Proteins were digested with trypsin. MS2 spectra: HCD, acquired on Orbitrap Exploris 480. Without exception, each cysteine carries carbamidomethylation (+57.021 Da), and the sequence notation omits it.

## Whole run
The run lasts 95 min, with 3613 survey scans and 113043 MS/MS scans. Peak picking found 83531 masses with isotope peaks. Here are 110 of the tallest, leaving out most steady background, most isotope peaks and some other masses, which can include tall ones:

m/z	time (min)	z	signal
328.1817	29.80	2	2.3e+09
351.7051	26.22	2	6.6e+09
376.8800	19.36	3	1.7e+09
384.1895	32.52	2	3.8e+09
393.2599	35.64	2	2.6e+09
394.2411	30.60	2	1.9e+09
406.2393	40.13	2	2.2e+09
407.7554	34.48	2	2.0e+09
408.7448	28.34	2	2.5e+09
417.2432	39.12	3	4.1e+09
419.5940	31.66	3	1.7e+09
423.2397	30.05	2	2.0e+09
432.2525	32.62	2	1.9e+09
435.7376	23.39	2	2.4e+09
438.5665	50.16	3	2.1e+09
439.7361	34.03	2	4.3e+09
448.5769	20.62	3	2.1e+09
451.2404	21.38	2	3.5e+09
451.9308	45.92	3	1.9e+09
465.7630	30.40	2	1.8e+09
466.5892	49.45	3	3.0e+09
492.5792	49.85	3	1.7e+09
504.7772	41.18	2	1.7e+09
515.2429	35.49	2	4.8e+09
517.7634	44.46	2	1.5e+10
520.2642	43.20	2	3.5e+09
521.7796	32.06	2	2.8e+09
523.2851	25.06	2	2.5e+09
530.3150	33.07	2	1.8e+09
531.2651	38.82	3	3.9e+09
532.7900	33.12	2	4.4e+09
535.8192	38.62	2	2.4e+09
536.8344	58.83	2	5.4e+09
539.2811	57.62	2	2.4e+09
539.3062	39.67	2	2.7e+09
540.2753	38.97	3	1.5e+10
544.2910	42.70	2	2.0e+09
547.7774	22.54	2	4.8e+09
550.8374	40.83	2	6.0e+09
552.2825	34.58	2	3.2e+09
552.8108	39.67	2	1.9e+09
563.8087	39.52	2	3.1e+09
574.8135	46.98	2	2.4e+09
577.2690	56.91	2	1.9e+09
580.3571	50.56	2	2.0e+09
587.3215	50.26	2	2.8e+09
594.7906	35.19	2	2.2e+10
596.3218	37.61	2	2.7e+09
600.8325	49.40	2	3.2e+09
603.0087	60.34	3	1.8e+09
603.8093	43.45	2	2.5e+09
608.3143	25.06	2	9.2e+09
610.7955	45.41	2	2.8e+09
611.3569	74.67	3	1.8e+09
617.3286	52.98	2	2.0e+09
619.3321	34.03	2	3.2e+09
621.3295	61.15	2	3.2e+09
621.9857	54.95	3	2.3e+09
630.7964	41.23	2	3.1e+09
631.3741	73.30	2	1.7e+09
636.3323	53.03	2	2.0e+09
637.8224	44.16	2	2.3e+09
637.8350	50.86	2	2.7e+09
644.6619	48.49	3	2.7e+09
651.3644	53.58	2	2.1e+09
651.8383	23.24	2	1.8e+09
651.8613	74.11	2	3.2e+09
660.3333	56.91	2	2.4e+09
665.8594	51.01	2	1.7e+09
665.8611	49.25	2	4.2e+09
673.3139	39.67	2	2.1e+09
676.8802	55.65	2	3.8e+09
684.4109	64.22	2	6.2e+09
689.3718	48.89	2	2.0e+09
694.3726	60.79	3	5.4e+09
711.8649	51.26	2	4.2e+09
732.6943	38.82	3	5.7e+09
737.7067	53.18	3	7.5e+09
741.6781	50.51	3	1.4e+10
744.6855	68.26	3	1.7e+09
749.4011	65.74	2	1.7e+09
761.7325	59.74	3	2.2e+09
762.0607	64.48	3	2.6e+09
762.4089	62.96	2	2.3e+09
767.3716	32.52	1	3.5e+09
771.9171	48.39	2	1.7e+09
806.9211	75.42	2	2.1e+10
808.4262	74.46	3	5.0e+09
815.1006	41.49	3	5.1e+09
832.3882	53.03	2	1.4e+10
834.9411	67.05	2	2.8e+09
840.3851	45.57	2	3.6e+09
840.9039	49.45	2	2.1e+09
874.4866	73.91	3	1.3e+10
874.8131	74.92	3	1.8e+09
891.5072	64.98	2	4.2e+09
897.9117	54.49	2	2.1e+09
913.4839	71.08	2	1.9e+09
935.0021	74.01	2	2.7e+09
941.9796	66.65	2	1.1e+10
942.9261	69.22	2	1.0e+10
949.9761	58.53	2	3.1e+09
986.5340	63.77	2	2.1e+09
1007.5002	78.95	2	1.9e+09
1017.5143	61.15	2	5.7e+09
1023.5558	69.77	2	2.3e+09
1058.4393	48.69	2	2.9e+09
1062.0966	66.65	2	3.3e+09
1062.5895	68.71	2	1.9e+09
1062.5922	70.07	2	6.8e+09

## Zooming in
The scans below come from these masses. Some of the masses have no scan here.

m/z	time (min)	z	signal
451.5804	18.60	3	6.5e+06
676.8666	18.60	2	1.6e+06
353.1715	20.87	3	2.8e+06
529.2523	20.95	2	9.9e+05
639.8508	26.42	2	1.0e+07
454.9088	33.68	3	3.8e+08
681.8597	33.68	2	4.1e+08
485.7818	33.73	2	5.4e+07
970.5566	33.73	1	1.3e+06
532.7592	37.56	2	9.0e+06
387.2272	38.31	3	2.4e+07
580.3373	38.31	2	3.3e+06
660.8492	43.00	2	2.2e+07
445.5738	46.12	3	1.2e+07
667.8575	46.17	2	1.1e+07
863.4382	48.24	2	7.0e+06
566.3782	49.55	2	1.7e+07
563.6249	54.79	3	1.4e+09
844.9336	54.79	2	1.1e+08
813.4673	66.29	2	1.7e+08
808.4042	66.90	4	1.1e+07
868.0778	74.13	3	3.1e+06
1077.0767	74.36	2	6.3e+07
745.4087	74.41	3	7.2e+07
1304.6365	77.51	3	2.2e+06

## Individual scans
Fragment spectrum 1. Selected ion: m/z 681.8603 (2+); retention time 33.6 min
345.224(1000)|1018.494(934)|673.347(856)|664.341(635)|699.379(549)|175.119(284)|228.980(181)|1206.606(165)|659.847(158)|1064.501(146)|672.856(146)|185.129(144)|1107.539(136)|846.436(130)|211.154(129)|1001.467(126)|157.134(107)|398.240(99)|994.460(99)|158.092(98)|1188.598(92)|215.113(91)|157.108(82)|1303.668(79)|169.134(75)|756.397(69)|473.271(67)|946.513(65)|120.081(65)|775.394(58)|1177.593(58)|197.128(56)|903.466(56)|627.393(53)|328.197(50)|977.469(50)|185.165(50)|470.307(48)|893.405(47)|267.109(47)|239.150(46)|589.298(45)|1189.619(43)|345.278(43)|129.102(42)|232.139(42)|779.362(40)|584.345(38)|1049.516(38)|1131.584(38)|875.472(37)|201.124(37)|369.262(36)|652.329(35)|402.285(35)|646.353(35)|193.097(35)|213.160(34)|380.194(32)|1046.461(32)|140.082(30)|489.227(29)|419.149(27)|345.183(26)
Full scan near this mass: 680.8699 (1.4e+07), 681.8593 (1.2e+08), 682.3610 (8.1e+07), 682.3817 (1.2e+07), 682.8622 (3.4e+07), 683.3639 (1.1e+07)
Plausible peptides: {"ALLSMAEEDRVK selected as M+1": "90%"}
Peak assignments: {"129.102": "y1-H2O+", "157.134": "a2+", "185.129": "b2+", "402.285": "y3+", "589.298": "y10++", "646.353": "y5+", "672.856": "prec-NH3++", "775.394": "y6+", "846.436": "y7+", "977.469": "y8+", "1064.501": "y9+", "1177.593": "y10+"}

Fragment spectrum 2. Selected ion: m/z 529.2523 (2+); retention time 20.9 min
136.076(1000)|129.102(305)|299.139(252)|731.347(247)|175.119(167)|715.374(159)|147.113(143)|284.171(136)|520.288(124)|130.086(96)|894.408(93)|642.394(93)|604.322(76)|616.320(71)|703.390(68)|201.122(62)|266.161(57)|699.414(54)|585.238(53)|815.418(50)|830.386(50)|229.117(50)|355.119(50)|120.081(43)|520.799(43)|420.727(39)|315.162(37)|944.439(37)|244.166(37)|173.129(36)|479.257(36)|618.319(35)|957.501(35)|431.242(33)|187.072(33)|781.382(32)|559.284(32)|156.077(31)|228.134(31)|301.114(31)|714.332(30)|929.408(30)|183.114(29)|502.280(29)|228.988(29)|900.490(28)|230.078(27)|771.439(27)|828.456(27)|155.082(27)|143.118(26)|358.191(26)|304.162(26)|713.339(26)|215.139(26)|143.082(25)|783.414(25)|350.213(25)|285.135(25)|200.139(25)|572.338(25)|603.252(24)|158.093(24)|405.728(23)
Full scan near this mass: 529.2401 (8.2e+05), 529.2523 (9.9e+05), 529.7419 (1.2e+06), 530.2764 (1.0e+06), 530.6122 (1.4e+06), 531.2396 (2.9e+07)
Plausible peptides: {"CGHVNFPAR": "90%"}
Peak assignments: {"120.081": "imm F", "158.093": "y1-NH3+", "175.119": "y1+", "355.119": "b3+", "420.727": "y7++", "604.322": "y5+", "703.390": "y6+"}

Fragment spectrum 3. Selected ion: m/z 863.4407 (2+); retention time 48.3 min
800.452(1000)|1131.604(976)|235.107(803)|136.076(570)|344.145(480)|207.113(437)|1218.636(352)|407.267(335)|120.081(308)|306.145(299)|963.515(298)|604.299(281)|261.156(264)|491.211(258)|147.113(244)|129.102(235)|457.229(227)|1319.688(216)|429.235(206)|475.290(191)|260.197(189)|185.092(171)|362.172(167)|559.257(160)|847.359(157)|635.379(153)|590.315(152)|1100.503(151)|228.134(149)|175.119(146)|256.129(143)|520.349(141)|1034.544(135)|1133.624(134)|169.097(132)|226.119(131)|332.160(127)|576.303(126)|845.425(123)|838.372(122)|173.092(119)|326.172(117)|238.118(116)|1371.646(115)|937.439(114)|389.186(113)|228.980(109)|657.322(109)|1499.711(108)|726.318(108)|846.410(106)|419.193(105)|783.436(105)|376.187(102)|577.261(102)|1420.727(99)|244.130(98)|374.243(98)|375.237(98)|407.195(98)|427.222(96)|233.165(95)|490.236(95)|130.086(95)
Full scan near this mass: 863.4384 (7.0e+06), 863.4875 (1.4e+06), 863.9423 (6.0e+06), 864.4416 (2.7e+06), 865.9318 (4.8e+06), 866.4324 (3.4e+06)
Plausible peptides: {"YAATTSPAYPLDTLNK": "99%"}
Peak assignments: {"129.102": "y1-H2O+", "130.086": "y1-NH3+", "136.076": "imm Y", "147.113": "y1+", "169.097": "int(PA)", "173.092": "int(AT)", "185.092": "int(SP)", "207.113": "a2+", "228.134": "int(LN)", "235.107": "b2+", "238.118": "int(SPA-H2O)", "244.130": "y2-NH3+", "256.129": "int(SPA)", "261.156": "y2+", "306.145": "b3+", "326.172": "int(PLD)", "332.160": "int(PAY)", "374.243": "y3+", "389.186": "b4-H2O+", "407.195": "b4+", "419.193": "int(SPAY)", "427.222": "int(PLDT)", "475.290": "y4+", "490.236": "b5-H2O+", "577.261": "b6-H2O+", "590.315": "y5+", "657.322": "int(PAYPLD)", "800.452": "y7+", "963.515": "y8+", "1034.544": "y9+", "1131.604": "y10+", "1218.636": "y11+", "1319.688": "y12+", "1420.727": "y13+"}

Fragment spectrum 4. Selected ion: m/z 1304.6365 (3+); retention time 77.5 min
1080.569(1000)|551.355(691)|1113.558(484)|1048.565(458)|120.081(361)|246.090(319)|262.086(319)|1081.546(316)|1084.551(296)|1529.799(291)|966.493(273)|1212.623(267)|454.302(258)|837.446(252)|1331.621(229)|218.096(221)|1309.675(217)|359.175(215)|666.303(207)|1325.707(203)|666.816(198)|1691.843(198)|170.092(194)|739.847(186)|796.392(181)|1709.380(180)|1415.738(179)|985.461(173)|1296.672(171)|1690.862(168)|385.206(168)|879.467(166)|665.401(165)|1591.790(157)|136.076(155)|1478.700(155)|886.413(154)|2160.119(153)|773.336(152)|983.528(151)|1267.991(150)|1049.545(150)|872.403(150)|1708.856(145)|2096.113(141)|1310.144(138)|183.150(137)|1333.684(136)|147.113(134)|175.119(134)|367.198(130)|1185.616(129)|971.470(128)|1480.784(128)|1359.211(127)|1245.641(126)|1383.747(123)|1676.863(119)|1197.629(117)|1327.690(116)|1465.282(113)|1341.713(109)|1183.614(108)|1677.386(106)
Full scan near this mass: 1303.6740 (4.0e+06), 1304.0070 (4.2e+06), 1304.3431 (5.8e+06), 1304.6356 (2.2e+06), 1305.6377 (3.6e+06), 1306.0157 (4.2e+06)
Plausible peptides: {"K[Methyl]YLM[Oxidation]ELASSYDFLVVEDDAYGFLVFEGDNPPPLK": "25%", "KYLM[Oxidation]E[Methyl]LASSYDFLVVEDDAYGFLVFEGDNPPPLK": "10%"}
Peak assignments, taking the likeliest candidate: {"120.081": "imm F", "136.076": "imm Y", "147.113": "y1+", "454.302": "y4+", "551.355": "y5+", "665.401": "y6+", "666.303": "b11++", "739.847": "b12++", "796.392": "b13++", "837.446": "y8+", "879.467": "b7+", "966.493": "b8+", "1113.558": "y10+", "1212.623": "y11+", "1325.707": "y12+", "1331.621": "b11+", "1478.700": "b12+", "1529.799": "y14+", "1591.790": "b13+", "1690.862": "b14+"}

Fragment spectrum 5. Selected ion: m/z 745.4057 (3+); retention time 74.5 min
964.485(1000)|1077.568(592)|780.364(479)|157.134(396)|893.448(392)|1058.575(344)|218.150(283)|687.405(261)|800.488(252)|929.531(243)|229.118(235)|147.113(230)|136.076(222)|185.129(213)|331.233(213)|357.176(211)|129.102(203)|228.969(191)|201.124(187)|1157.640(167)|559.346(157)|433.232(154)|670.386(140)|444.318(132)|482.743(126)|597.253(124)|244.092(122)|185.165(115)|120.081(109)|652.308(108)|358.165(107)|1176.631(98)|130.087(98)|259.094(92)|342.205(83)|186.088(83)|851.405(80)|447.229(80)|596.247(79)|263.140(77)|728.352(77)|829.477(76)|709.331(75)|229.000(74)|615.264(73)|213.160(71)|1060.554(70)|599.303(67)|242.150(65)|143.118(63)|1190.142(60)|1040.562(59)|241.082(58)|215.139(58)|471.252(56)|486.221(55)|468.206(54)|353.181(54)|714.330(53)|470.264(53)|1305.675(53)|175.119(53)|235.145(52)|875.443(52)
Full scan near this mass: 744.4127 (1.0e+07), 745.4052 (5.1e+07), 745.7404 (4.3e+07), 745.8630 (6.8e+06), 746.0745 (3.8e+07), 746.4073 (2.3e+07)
Plausible peptides: {"AINTDHQIAIVEELQDIIAK": "99%"}
Peak assignments: {"129.102": "y1-H2O+", "130.087": "y1-NH3+", "147.113": "y1+", "157.134": "a2+", "185.129": "b2+", "185.165": "int(IV-CO)", "201.124": "y2-NH3+", "213.160": "int(IV)", "218.150": "y2+", "229.118": "int(VE)", "241.082": "int(EE-H2O)", "242.150": "int(QI)", "244.092": "int(QD)", "259.094": "int(EE)", "331.233": "y3+", "342.205": "int(IVE)", "357.176": "int(LQD)", "444.318": "y4+", "447.229": "b8++", "470.264": "int(LQDI)", "482.743": "b9++", "486.221": "int(ELQD)", "559.346": "y5+", "652.308": "b6+", "687.405": "y6+", "780.364": "b7+", "800.488": "y7+", "875.443": "b8-H2O+", "893.448": "b8+", "929.531": "y8+", "964.485": "b9+", "1040.562": "y9-H2O+", "1058.575": "y9+", "1077.568": "b10+", "1157.640": "y10+", "1176.631": "b11+", "1305.675": "b12+"}

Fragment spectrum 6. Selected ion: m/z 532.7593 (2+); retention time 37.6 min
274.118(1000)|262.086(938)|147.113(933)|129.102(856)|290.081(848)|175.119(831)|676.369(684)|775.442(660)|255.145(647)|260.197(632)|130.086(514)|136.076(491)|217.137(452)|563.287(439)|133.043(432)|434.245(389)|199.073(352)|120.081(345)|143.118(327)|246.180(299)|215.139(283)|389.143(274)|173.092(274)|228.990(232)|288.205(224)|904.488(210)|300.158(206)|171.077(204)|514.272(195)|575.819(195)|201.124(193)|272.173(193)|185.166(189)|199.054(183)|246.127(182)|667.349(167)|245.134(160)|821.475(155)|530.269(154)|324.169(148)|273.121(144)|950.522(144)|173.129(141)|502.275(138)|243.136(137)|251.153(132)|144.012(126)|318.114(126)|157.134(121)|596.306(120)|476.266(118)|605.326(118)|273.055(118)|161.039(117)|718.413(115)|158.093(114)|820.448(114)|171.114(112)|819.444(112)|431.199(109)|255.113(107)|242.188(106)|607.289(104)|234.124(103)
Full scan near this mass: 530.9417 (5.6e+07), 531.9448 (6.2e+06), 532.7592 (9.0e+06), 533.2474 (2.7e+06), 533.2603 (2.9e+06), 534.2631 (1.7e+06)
Plausible peptides: not identified

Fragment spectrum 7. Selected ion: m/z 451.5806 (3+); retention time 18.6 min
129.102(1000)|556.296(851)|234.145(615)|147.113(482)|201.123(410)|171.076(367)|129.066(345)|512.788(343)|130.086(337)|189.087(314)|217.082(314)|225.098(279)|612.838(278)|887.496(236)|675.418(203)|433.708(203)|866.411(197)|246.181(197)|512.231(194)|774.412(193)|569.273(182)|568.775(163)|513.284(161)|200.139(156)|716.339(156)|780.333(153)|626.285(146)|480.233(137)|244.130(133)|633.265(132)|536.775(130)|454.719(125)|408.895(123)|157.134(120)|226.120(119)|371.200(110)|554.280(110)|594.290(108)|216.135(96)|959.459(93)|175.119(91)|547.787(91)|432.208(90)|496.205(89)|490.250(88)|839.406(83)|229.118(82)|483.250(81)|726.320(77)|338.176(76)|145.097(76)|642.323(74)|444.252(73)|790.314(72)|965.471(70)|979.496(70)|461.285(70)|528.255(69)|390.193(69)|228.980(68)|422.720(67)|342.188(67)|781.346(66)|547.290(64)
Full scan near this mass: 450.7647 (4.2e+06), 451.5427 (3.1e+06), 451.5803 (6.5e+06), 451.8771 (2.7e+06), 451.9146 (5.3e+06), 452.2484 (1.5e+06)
Plausible peptides: {"GAISHINREEVK": "99%"}
Peak assignments: {"129.066": "b2+", "129.102": "y1-H2O+", "130.086": "y1-NH3+", "147.113": "y1+", "246.181": "y2+", "371.200": "y9+++", "408.895": "y10+++", "444.252": "y7++", "547.290": "y9-H2O++", "547.787": "y9-NH3++", "554.280": "b10++", "556.296": "y9++", "612.838": "y10++", "774.412": "y6+", "887.496": "y7+"}

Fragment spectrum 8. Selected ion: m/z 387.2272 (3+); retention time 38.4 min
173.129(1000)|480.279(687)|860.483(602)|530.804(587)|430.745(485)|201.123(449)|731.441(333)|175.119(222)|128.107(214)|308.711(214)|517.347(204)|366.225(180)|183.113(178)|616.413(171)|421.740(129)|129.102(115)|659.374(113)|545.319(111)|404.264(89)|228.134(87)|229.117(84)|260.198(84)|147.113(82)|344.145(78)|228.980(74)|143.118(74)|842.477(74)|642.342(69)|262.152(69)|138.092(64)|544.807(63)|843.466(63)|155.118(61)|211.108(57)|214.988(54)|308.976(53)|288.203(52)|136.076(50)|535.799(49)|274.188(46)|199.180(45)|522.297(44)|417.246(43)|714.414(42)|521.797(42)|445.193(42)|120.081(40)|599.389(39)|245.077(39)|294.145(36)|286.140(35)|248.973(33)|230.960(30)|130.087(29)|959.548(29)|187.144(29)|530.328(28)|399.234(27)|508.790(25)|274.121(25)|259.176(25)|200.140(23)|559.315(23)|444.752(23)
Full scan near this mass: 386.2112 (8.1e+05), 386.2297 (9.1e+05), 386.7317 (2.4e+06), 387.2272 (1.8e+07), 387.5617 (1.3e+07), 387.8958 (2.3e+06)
Plausible peptides: {"VTVEDVLK[Methyl]SR": "90%"}
Peak assignments: {"173.129": "a2+", "175.119": "y1+", "183.113": "b2-H2O+", "201.123": "b2+", "211.108": "int(VE-H2O)", "229.117": "int(VE)", "245.077": "int(ED)", "259.176": "y4++", "262.152": "y2+", "308.711": "y5++", "344.145": "int(VED)", "366.225": "y6++", "404.264": "y3+", "421.740": "y7-H2O++", "430.745": "y7++", "445.193": "int(TVED)", "480.279": "y8++", "517.347": "y4+", "521.797": "y9-H2O++", "522.297": "y9-H2O++ M+1", "530.804": "y9++", "599.389": "y5-NH3+", "616.413": "y5+", "714.414": "y6-NH3+", "731.441": "y6+", "842.477": "y7-H2O+", "860.483": "y7+", "959.548": "y8+"}

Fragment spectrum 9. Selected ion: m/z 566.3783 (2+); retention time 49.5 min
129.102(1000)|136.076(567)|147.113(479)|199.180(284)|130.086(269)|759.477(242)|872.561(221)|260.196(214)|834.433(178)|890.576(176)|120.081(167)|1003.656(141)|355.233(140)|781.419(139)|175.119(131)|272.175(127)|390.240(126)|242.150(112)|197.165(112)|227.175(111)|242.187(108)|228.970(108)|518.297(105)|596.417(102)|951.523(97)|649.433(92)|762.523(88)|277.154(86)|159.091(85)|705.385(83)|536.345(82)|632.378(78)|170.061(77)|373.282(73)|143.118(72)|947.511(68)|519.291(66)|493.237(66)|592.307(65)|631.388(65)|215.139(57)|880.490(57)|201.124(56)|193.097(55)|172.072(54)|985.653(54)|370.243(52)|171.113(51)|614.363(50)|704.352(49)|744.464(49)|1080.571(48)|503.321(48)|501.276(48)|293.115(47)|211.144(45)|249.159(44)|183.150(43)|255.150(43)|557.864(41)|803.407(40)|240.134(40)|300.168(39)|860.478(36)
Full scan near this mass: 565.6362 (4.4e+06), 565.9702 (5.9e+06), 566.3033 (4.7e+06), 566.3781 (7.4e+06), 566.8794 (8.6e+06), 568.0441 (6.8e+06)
Plausible peptides: {"KLQLLYIIK": "99%"}
Peak assignments: {"129.102": "y1-H2O+", "130.086": "y1-NH3+", "136.076": "imm Y", "147.113": "y1+", "242.187": "b2+", "260.196": "y2+", "355.233": "int(LQL)", "370.243": "b3+", "373.282": "y3+", "390.240": "int(LLY)", "503.321": "int(LLYI)", "518.297": "int(QLLY)", "536.345": "y4+", "557.864": "prec-NH3++", "596.417": "b5+", "649.433": "y5+", "759.477": "b6+", "762.523": "y6+", "872.561": "b7+", "890.576": "y7+", "985.653": "b8+", "1003.656": "y8+"}
Likely interfering peptide: WLEIVSGSSR/2 at m/z 567.30, with y1+ 175.119, b2+ 300.168, y5+ 493.237, y6+ 592.307, y7+ 705.385, y8+ 834.433, y9+ 947.511

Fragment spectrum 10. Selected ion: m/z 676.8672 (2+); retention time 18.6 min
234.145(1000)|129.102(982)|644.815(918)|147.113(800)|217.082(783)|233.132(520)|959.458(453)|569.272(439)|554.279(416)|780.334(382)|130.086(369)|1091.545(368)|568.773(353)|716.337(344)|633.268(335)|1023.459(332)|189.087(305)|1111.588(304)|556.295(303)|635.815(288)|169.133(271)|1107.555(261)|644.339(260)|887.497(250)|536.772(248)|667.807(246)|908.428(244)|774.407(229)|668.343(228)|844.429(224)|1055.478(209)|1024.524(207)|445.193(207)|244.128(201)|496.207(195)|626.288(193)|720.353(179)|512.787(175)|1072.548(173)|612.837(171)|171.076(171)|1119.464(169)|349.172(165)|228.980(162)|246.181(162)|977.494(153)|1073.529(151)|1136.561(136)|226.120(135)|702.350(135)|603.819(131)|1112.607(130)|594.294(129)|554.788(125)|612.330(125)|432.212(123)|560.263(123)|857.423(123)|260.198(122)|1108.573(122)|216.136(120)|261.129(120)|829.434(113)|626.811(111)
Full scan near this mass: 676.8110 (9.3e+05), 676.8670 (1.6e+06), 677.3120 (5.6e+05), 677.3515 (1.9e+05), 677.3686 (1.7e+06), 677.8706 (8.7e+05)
The same neutral mass as scan 7, in a different charge state and at about the same time. Recurring here: scan 7's b10++, y1+, y2+, y6+, y7+, y9++ and y10++.
Plausible peptides: {"GAISHINREEVK": "99%"}
Peak assignments: {"129.102": "y1-H2O+", "130.086": "y1-NH3+", "147.113": "y1+", "246.181": "y2+", "512.787": "y8++", "554.279": "b10++", "556.295": "y9++", "603.819": "b11++", "612.837": "y10++", "774.407": "y6+", "887.497": "y7+", "1107.555": "b10+", "1111.588": "y9+"}

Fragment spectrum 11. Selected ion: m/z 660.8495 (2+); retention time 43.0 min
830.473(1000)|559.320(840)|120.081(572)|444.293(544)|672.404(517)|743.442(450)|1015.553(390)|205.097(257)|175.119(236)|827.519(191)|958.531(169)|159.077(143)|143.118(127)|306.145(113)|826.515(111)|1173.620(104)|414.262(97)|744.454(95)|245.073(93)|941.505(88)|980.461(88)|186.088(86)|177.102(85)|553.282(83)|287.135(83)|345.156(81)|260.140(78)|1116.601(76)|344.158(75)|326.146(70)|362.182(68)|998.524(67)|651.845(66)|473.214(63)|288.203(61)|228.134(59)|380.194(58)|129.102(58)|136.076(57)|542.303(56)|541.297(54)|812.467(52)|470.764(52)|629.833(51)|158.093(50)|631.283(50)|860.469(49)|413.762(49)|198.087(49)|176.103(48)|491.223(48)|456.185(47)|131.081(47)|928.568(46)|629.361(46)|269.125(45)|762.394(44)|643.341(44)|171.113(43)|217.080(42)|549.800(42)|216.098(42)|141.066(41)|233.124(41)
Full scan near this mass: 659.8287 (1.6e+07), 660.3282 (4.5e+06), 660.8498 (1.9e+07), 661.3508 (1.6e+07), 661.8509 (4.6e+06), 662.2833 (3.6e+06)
Plausible peptides: {"FGTGQSAIDGVLR": "99%"}
Peak assignments: {"120.081": "imm F", "131.081": "int(GT-CO)", "141.066": "int(GT-H2O)", "158.093": "y1-NH3+", "159.077": "int(GT)", "175.119": "y1+", "177.102": "a2+", "186.088": "int(GQ)", "198.087": "int(QS-H2O)", "205.097": "b2+", "216.098": "int(QS)", "269.125": "int(TGQ-H2O)", "287.135": "int(TGQ)", "288.203": "y2+", "306.145": "b3+", "344.158": "int(GTGQ)", "345.156": "b4-H2O+", "444.293": "y4+", "470.764": "y9-H2O++", "473.214": "b5-H2O+", "491.223": "b5+", "549.800": "y11-H2O++", "559.320": "y5+", "631.283": "b7-H2O+", "651.845": "prec-H2O++", "672.404": "y6+", "743.442": "y7+", "812.467": "y8-H2O+", "830.473": "y8+", "941.505": "y9-NH3+", "958.531": "y9+", "998.524": "y10-NH3+", "1015.553": "y10+", "1116.601": "y11+", "1173.620": "y12+"}

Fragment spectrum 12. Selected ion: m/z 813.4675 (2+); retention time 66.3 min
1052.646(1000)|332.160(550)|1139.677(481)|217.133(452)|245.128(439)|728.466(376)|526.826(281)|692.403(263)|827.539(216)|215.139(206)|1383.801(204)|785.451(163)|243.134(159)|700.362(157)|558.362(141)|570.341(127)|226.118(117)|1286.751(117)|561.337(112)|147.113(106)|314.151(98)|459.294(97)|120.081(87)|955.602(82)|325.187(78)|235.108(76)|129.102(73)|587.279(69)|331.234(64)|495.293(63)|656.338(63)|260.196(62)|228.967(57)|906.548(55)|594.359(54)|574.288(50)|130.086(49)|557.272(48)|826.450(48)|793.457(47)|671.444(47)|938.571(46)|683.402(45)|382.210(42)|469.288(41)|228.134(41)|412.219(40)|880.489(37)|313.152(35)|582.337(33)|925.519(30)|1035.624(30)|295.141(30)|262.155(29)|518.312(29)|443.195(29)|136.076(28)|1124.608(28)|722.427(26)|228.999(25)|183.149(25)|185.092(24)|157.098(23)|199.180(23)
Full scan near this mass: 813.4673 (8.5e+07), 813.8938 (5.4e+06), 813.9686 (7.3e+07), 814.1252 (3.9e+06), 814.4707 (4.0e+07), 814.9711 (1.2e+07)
Plausible peptides: {"LEPFSPQVGIVQALK": "99%"}
Peak assignments: {"120.081": "imm F", "129.102": "y1-H2O+", "130.086": "y1-NH3+", "147.113": "y1+", "157.098": "int(VG)", "185.092": "int(SP)", "215.139": "a2+", "217.133": "int(PF-CO)", "226.118": "int(PQ)", "228.134": "int(QV)", "235.108": "int(FS)", "243.134": "b2+", "245.128": "int(PF)", "260.196": "y2+", "295.141": "int(SPQ-H2O)", "313.152": "int(SPQ)", "314.151": "int(PFS-H2O)", "325.187": "int(PQV)", "331.234": "y3+", "332.160": "int(PFS)", "382.210": "int(PQVG)", "412.219": "int(SPQV)", "459.294": "y4+", "495.293": "int(PQVGI)", "518.312": "y10-NH3++", "526.826": "y10++", "557.272": "int(PFSPQ)", "558.362": "y5+", "561.337": "y11-H2O++", "570.341": "y11++", "574.288": "b5+", "594.359": "int(PQVGIV)", "656.338": "int(PFSPQV)", "671.444": "y6+", "683.402": "y13-H2O++", "692.403": "y13++", "728.466": "y7+", "827.539": "y8+", "938.571": "y9-NH3+", "955.602": "y9+", "1035.624": "y10-NH3+", "1052.646": "y10+", "1139.677": "y11+", "1286.751": "y12+", "1383.801": "y13+"}

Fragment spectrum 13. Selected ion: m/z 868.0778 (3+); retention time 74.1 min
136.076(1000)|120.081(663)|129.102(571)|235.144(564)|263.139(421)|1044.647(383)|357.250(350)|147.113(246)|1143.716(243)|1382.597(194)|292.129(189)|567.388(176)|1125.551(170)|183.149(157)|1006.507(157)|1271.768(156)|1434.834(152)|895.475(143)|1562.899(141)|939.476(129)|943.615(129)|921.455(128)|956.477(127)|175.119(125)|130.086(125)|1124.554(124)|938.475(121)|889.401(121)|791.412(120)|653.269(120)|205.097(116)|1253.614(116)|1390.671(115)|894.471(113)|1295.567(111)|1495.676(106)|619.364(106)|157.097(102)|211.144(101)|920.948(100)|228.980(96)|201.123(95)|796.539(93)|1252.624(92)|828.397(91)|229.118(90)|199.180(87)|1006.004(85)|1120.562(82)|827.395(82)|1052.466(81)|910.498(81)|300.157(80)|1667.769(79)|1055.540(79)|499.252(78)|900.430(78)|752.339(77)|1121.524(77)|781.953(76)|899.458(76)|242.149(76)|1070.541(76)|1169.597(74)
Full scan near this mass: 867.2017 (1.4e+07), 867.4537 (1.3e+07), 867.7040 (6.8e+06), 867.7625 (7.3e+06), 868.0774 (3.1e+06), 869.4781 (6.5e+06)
Plausible peptides: {"VYVGGATGVM[Oxidation]TAIAGWYHVASGMCK": "70%", "VYVGGATGVMTAIAGW[Oxidation]YHVASGMCK": "20%"}
Peak assignments, taking the likeliest candidate: {"129.102": "y1-H2O+", "130.086": "y1-NH3+", "136.076": "imm Y", "147.113": "y1+", "235.144": "a2+", "242.149": "int(IAG)", "263.139": "b2+", "653.269": "y6+", "752.339": "y7+", "889.401": "y8+", "1052.466": "y9+", "1295.567": "y11+"}

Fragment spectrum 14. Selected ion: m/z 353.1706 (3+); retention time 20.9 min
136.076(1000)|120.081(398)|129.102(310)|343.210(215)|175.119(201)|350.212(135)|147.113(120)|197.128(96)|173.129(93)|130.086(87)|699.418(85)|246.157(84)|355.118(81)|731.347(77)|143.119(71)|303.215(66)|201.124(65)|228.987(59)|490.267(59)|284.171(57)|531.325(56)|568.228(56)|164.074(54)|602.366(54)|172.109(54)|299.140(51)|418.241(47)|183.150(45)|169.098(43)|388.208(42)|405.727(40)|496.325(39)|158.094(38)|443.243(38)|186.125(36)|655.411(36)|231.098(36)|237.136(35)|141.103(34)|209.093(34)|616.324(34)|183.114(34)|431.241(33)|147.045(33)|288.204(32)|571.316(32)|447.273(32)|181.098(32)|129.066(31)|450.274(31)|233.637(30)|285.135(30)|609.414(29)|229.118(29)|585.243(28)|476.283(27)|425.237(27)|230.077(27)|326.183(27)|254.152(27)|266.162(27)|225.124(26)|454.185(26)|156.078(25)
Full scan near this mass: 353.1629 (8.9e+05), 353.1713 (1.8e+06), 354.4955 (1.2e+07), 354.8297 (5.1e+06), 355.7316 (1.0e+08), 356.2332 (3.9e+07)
Plausible peptides: {"CGHVNFPAR": "98%"}
Peak assignments: {"120.081": "imm F", "158.094": "y1-NH3+", "172.109": "y3++", "175.119": "y1+", "246.157": "y2+", "326.183": "y3-NH3+", "343.210": "y3+", "355.118": "b3+", "454.185": "b4+", "568.228": "b5+"}

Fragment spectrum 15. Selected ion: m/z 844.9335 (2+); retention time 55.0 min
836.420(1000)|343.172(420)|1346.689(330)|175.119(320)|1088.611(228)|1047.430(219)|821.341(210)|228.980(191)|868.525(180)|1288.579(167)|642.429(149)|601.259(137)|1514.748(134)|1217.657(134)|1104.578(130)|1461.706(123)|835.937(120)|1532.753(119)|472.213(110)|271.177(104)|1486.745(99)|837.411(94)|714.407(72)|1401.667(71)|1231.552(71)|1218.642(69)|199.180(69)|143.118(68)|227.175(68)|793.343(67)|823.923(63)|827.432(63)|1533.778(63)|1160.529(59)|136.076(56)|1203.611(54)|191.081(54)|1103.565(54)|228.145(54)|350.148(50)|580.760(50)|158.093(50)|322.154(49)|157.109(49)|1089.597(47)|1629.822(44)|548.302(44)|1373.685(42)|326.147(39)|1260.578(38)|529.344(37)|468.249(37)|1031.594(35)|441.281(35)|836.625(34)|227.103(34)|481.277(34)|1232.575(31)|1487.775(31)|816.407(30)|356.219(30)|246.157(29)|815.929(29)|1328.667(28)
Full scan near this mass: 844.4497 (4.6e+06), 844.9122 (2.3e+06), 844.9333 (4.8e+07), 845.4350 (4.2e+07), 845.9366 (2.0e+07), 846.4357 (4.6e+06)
Plausible peptides: {"RADEEGYPEIAGLLR": "99%"}
Peak assignments: {"136.076": "imm Y", "157.109": "y1-H2O+", "158.093": "y1-NH3+", "175.119": "y1+", "199.180": "int(LL-CO)", "227.103": "int(PE)", "227.175": "int(LL)", "228.145": "b2+", "271.177": "y2-NH3+", "326.147": "b3-NH3+", "343.172": "b3+", "441.281": "y4-NH3+", "472.213": "b4+", "529.344": "y5+", "580.760": "b10++", "601.259": "b5+", "642.429": "y6+", "793.343": "a7+", "821.341": "b7+", "835.937": "prec-H2O++", "836.420": "prec-NH3++", "868.525": "y8+", "1031.594": "y9+", "1047.430": "b9+", "1088.611": "y10+", "1160.529": "b10+", "1217.657": "y11+", "1231.552": "b11+", "1260.578": "a12+", "1288.579": "b12+", "1328.667": "y12-H2O+", "1346.689": "y12+", "1401.667": "b13+", "1461.706": "y13+", "1486.745": "a14+", "1514.748": "b14+", "1532.753": "y14+"}

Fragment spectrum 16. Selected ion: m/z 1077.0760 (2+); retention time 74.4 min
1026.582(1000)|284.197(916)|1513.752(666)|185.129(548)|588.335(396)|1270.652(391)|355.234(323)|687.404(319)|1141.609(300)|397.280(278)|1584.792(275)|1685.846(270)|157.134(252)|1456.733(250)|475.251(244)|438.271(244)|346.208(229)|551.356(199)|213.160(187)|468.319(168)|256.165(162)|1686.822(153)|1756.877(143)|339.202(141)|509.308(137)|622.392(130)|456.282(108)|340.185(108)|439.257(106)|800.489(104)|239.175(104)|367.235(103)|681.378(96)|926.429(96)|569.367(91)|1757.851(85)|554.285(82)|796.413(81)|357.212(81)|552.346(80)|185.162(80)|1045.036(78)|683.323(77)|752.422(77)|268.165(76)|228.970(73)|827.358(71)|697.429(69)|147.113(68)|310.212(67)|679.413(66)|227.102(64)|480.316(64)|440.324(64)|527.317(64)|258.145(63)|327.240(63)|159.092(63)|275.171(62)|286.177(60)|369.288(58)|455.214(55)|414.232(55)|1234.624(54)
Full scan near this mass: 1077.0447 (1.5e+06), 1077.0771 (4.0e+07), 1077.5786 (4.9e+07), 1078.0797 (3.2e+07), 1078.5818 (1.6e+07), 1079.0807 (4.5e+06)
Plausible peptides: {"AIVLATAGWEDPEIVLEAQK": "99%"}
Peak assignments: {"147.113": "y1+", "157.134": "a2+", "159.092": "imm W", "185.129": "b2+", "213.160": "int(IV)", "227.102": "int(PE)", "258.145": "y2-NH3+", "268.165": "int(LAT-H2O)", "275.171": "y2+", "284.197": "b3+", "286.177": "int(LAT)", "340.185": "int(PEI)", "346.208": "y3+", "357.212": "int(LATA)", "369.288": "a4+", "397.280": "b4+", "439.257": "int(PEIV)", "440.324": "a5+", "455.214": "int(DPEI)", "468.319": "b5+", "475.251": "y4+", "551.356": "b6-H2O+", "569.367": "b6+", "588.335": "y5+", "622.392": "b7-H2O+", "679.413": "b8-H2O+", "681.378": "int(PEIVLE)", "687.404": "y6+", "697.429": "b8+", "800.489": "y7+", "1026.582": "y9+", "1141.609": "y10+", "1270.652": "y11+", "1456.733": "y12+", "1513.752": "y13+", "1584.792": "y14+", "1685.846": "y15+", "1756.877": "y16+"}

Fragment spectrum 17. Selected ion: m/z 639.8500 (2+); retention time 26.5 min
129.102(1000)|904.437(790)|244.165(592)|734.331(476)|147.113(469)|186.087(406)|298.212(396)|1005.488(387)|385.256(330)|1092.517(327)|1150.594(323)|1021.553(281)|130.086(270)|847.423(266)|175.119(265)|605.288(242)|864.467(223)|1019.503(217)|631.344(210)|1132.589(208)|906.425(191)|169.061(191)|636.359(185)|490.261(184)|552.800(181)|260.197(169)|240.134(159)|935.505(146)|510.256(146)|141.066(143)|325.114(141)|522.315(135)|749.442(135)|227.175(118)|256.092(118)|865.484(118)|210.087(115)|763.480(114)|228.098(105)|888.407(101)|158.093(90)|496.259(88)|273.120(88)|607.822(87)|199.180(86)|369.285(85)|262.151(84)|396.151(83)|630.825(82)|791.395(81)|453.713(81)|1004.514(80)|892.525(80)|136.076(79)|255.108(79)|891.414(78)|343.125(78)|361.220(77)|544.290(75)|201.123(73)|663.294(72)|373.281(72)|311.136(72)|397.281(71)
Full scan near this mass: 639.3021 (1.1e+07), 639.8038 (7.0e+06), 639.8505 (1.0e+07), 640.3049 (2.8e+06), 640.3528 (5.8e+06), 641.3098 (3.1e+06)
Plausible peptides: {"[Acetyl]-YSQEIKDLIK": "55%"}
Peak assignments: {"129.102": "y1-H2O+", "130.086": "y1-NH3+", "136.076": "imm Y", "147.113": "y1+", "260.197": "y2+", "373.281": "y3+", "453.713": "b7++", "510.256": "b8++", "631.344": "prec-NH3++", "663.294": "b5+", "791.395": "b6+", "888.407": "b7-H2O+", "906.425": "b7+", "1019.503": "b8+", "1132.589": "b9+"}

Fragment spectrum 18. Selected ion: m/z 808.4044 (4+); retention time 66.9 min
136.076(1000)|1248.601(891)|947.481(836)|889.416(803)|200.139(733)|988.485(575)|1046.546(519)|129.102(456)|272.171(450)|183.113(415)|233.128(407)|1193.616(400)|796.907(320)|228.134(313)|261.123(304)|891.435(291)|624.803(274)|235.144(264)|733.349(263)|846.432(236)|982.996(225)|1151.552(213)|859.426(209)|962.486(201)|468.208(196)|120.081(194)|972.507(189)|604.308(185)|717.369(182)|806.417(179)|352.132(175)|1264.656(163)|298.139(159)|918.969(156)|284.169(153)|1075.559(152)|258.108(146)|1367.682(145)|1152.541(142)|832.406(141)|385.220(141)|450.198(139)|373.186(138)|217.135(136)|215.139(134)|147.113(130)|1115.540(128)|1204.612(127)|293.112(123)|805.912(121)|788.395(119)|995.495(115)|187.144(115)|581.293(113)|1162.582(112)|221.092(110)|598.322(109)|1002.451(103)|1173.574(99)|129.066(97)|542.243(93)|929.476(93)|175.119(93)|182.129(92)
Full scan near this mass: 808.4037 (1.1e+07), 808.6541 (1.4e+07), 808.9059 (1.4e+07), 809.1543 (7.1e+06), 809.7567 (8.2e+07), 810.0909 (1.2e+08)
Plausible peptides: {"QVSSTLYELAGLHPNPFQPYVGDNAFTHK": "90%"}
Peak assignments: {"120.081": "imm F", "129.066": "int(AG)", "129.102": "y1-H2O+", "136.076": "imm Y", "147.113": "y1+", "187.144": "int(TL-CO)", "200.139": "a2+", "215.139": "int(TL)", "228.134": "b2+", "233.128": "int(PY-CO)", "261.123": "int(PY)", "284.169": "y2+", "293.112": "int(YE)", "298.139": "b3-NH3+", "373.186": "int(PFQ)", "385.220": "y3+", "598.322": "b6-H2O+", "624.803": "y11++", "717.369": "y6+", "796.907": "b15-H2O++", "805.912": "b15++", "806.417": "b15++ M+1", "889.416": "y8+", "918.969": "b17-H2O++", "982.996": "b18-H2O++", "988.485": "y9+", "1151.552": "y10+", "1162.582": "b21-H2O++", "1248.601": "y11+"}

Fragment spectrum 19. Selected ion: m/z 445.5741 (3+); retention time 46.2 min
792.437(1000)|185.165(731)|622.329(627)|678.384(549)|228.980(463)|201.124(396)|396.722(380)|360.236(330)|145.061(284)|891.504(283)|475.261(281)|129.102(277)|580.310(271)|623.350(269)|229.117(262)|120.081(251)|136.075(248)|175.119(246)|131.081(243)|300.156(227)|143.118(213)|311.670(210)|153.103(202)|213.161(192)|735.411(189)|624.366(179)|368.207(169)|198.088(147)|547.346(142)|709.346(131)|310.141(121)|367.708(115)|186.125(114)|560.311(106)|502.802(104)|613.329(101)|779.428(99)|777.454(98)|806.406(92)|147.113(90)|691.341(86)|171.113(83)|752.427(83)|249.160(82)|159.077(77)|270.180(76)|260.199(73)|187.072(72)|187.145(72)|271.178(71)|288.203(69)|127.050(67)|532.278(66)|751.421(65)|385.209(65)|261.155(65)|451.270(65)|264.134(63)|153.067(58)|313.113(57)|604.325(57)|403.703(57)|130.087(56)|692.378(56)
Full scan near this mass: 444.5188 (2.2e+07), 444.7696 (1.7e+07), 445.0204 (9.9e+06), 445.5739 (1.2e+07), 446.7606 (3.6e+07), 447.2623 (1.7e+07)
Plausible peptides: {"GSADLVGIFDKGR": "99%"}
Peak assignments: {"120.081": "imm F", "127.050": "b2-H2O+", "145.061": "b2+", "175.119": "y1+", "198.088": "b3-H2O+", "270.180": "int(LVG)", "300.156": "int(ADL)", "311.670": "y5++", "313.113": "b4-H2O+", "360.236": "y3+", "368.207": "y6++", "385.209": "int(DLVG)", "396.722": "y7++", "475.261": "y4+", "502.802": "y9++", "560.311": "y10++", "604.325": "y5-H2O+", "622.329": "y5+", "735.411": "y6+", "792.437": "y7+", "891.504": "y8+"}

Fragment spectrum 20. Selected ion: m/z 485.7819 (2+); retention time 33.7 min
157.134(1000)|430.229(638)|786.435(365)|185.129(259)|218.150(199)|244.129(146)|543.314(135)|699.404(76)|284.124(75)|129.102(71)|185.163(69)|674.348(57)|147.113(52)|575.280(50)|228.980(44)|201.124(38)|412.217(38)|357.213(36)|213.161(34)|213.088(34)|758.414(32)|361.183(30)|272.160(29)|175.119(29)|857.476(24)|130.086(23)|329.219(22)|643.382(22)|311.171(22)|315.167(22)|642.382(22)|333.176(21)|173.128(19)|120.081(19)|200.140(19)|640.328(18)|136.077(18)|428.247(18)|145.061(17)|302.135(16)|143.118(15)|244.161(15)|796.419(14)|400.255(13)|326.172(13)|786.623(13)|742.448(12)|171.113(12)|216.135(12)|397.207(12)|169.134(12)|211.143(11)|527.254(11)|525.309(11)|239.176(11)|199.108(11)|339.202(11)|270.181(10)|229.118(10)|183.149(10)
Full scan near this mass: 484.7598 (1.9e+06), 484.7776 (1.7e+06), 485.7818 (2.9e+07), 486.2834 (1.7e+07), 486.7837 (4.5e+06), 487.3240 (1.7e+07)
Plausible peptides: {"AISGVIPDAK": "99%"}
Peak assignments: {"129.102": "y1-H2O+", "130.086": "y1-NH3+", "145.061": "int(SG)", "147.113": "y1+", "157.134": "a2+", "183.149": "int(IP-CO)", "185.129": "b2+", "185.163": "int(VI-CO)", "200.140": "y2-H2O+", "201.124": "y2-NH3+", "211.143": "int(IP)", "213.088": "int(PD)", "213.161": "int(VI)", "218.150": "y2+", "244.129": "int(SGV)", "270.181": "int(GVI)", "272.160": "b3+", "284.124": "int(PDA)", "311.171": "b4-H2O+", "315.167": "y3-H2O+", "326.172": "int(IPD)", "333.176": "y3+", "357.213": "int(ISGV)", "397.207": "int(IPDA)", "400.255": "a5+", "412.217": "y4-H2O+", "428.247": "b5+", "430.229": "y4+", "543.314": "y5+", "642.382": "y6+", "699.404": "y7+", "786.435": "y8+"}

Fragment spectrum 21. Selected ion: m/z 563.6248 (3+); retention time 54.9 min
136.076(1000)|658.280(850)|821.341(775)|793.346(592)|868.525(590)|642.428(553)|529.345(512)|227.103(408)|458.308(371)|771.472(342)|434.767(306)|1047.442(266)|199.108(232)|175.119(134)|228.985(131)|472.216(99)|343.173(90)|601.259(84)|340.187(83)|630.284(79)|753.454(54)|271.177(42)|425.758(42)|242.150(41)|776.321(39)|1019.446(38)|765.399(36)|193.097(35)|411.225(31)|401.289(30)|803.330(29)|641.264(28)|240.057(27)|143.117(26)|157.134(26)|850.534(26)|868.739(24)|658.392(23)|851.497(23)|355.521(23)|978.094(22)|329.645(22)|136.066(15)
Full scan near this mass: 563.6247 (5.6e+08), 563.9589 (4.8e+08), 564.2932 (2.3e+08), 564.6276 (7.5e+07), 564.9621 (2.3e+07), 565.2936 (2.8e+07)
Same neutral mass as scan 15, in a different charge state and at about the same time. Recurring here: that scan's b4+, b5+, b7+, b9+, y1+, y5+, y6+ and y8+.
Plausible peptides: {"RADEEGYPEIAGLLR": "99%"}
Peak assignments: {"136.076": "imm Y", "175.119": "y1+", "199.108": "int(PE-CO)", "227.103": "int(PE)", "242.150": "int(IAG)", "271.177": "y2-NH3+", "329.645": "b6++", "340.187": "int(PEI)", "343.173": "b3+", "401.289": "y3+", "411.225": "int(PEIA)", "425.758": "y8-H2O++", "434.767": "y8++", "458.308": "y4+", "472.216": "b4+", "529.345": "y5+", "601.259": "b5+", "630.284": "a6+", "642.428": "y6+", "658.280": "b6+", "771.472": "y7+", "793.346": "a7+", "803.330": "b7-H2O+", "821.341": "b7+", "851.497": "y8-NH3+", "868.525": "y8+", "1019.446": "a9+", "1047.442": "b9+"}

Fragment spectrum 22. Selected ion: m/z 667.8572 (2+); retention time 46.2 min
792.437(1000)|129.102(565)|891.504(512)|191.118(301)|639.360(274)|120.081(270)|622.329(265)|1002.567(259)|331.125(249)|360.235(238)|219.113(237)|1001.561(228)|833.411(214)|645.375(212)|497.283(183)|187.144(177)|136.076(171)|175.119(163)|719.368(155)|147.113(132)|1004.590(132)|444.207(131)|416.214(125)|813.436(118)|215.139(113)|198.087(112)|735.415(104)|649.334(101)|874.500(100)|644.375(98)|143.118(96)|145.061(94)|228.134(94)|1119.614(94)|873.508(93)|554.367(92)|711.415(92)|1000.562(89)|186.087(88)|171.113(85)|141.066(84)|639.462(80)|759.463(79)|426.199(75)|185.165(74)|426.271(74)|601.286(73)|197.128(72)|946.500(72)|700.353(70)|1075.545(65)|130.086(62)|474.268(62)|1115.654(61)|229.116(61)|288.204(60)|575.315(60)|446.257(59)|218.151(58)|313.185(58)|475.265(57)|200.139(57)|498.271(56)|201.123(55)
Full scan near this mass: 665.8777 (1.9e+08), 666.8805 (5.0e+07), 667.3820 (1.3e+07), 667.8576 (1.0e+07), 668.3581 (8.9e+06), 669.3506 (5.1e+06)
Same neutral mass as scan 19, in a different charge state and at about the same time. The peaks in common include that scan's b2+, y1+, y3+, y4+, y5+, y6+, y7+ and y8+.
Plausible peptides: {"GSADLVGIFDKGR": "99%"}
Peak assignments: {"120.081": "imm F", "145.061": "b2+", "175.119": "y1+", "198.087": "b3-H2O+", "331.125": "b4+", "360.235": "y3+", "416.214": "a5+", "426.199": "b5-H2O+", "444.207": "b5+", "446.257": "y8++", "475.265": "y4+", "622.329": "y5+", "735.415": "y6+", "792.437": "y7+", "891.504": "y8+", "1004.590": "y9+", "1119.614": "y10+"}

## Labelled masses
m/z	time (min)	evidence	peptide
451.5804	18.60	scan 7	GAISHINREEVK
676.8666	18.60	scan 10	GAISHINREEVK
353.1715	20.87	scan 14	CGHVNFPAR
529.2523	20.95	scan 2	CGHVNFPAR
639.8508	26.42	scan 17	[Acetyl]-YSQEIKDLIK (uncertain)
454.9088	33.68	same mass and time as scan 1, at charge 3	ALLSMAEEDRVK selected as M+1
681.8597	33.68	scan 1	ALLSMAEEDRVK selected as M+1
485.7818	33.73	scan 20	AISGVIPDAK
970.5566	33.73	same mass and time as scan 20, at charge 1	AISGVIPDAK
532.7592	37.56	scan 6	unassigned
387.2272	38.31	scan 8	VTVEDVLK[Methyl]SR
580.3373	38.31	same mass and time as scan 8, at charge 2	VTVEDVLK[Methyl]SR
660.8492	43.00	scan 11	FGTGQSAIDGVLR
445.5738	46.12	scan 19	GSADLVGIFDKGR
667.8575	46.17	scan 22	GSADLVGIFDKGR
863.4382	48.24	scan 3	YAATTSPAYPLDTLNK
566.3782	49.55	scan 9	KLQLLYIIK
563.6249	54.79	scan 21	RADEEGYPEIAGLLR
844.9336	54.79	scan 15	RADEEGYPEIAGLLR
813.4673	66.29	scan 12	LEPFSPQVGIVQALK
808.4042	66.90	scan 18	QVSSTLYELAGLHPNPFQPYVGDNAFTHK
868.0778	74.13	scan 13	VYVGGATGVM[Oxidation]TAIAGWYHVASGMCK (site uncertain)
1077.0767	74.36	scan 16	AIVLATAGWEDPEIVLEAQK
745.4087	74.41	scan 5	AINTDHQIAIVEELQDIIAK
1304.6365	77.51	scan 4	K[Methyl]YLM[Oxidation]ELASSYDFLVVEDDAYGFLVFEGDNPPPLK (only a guess)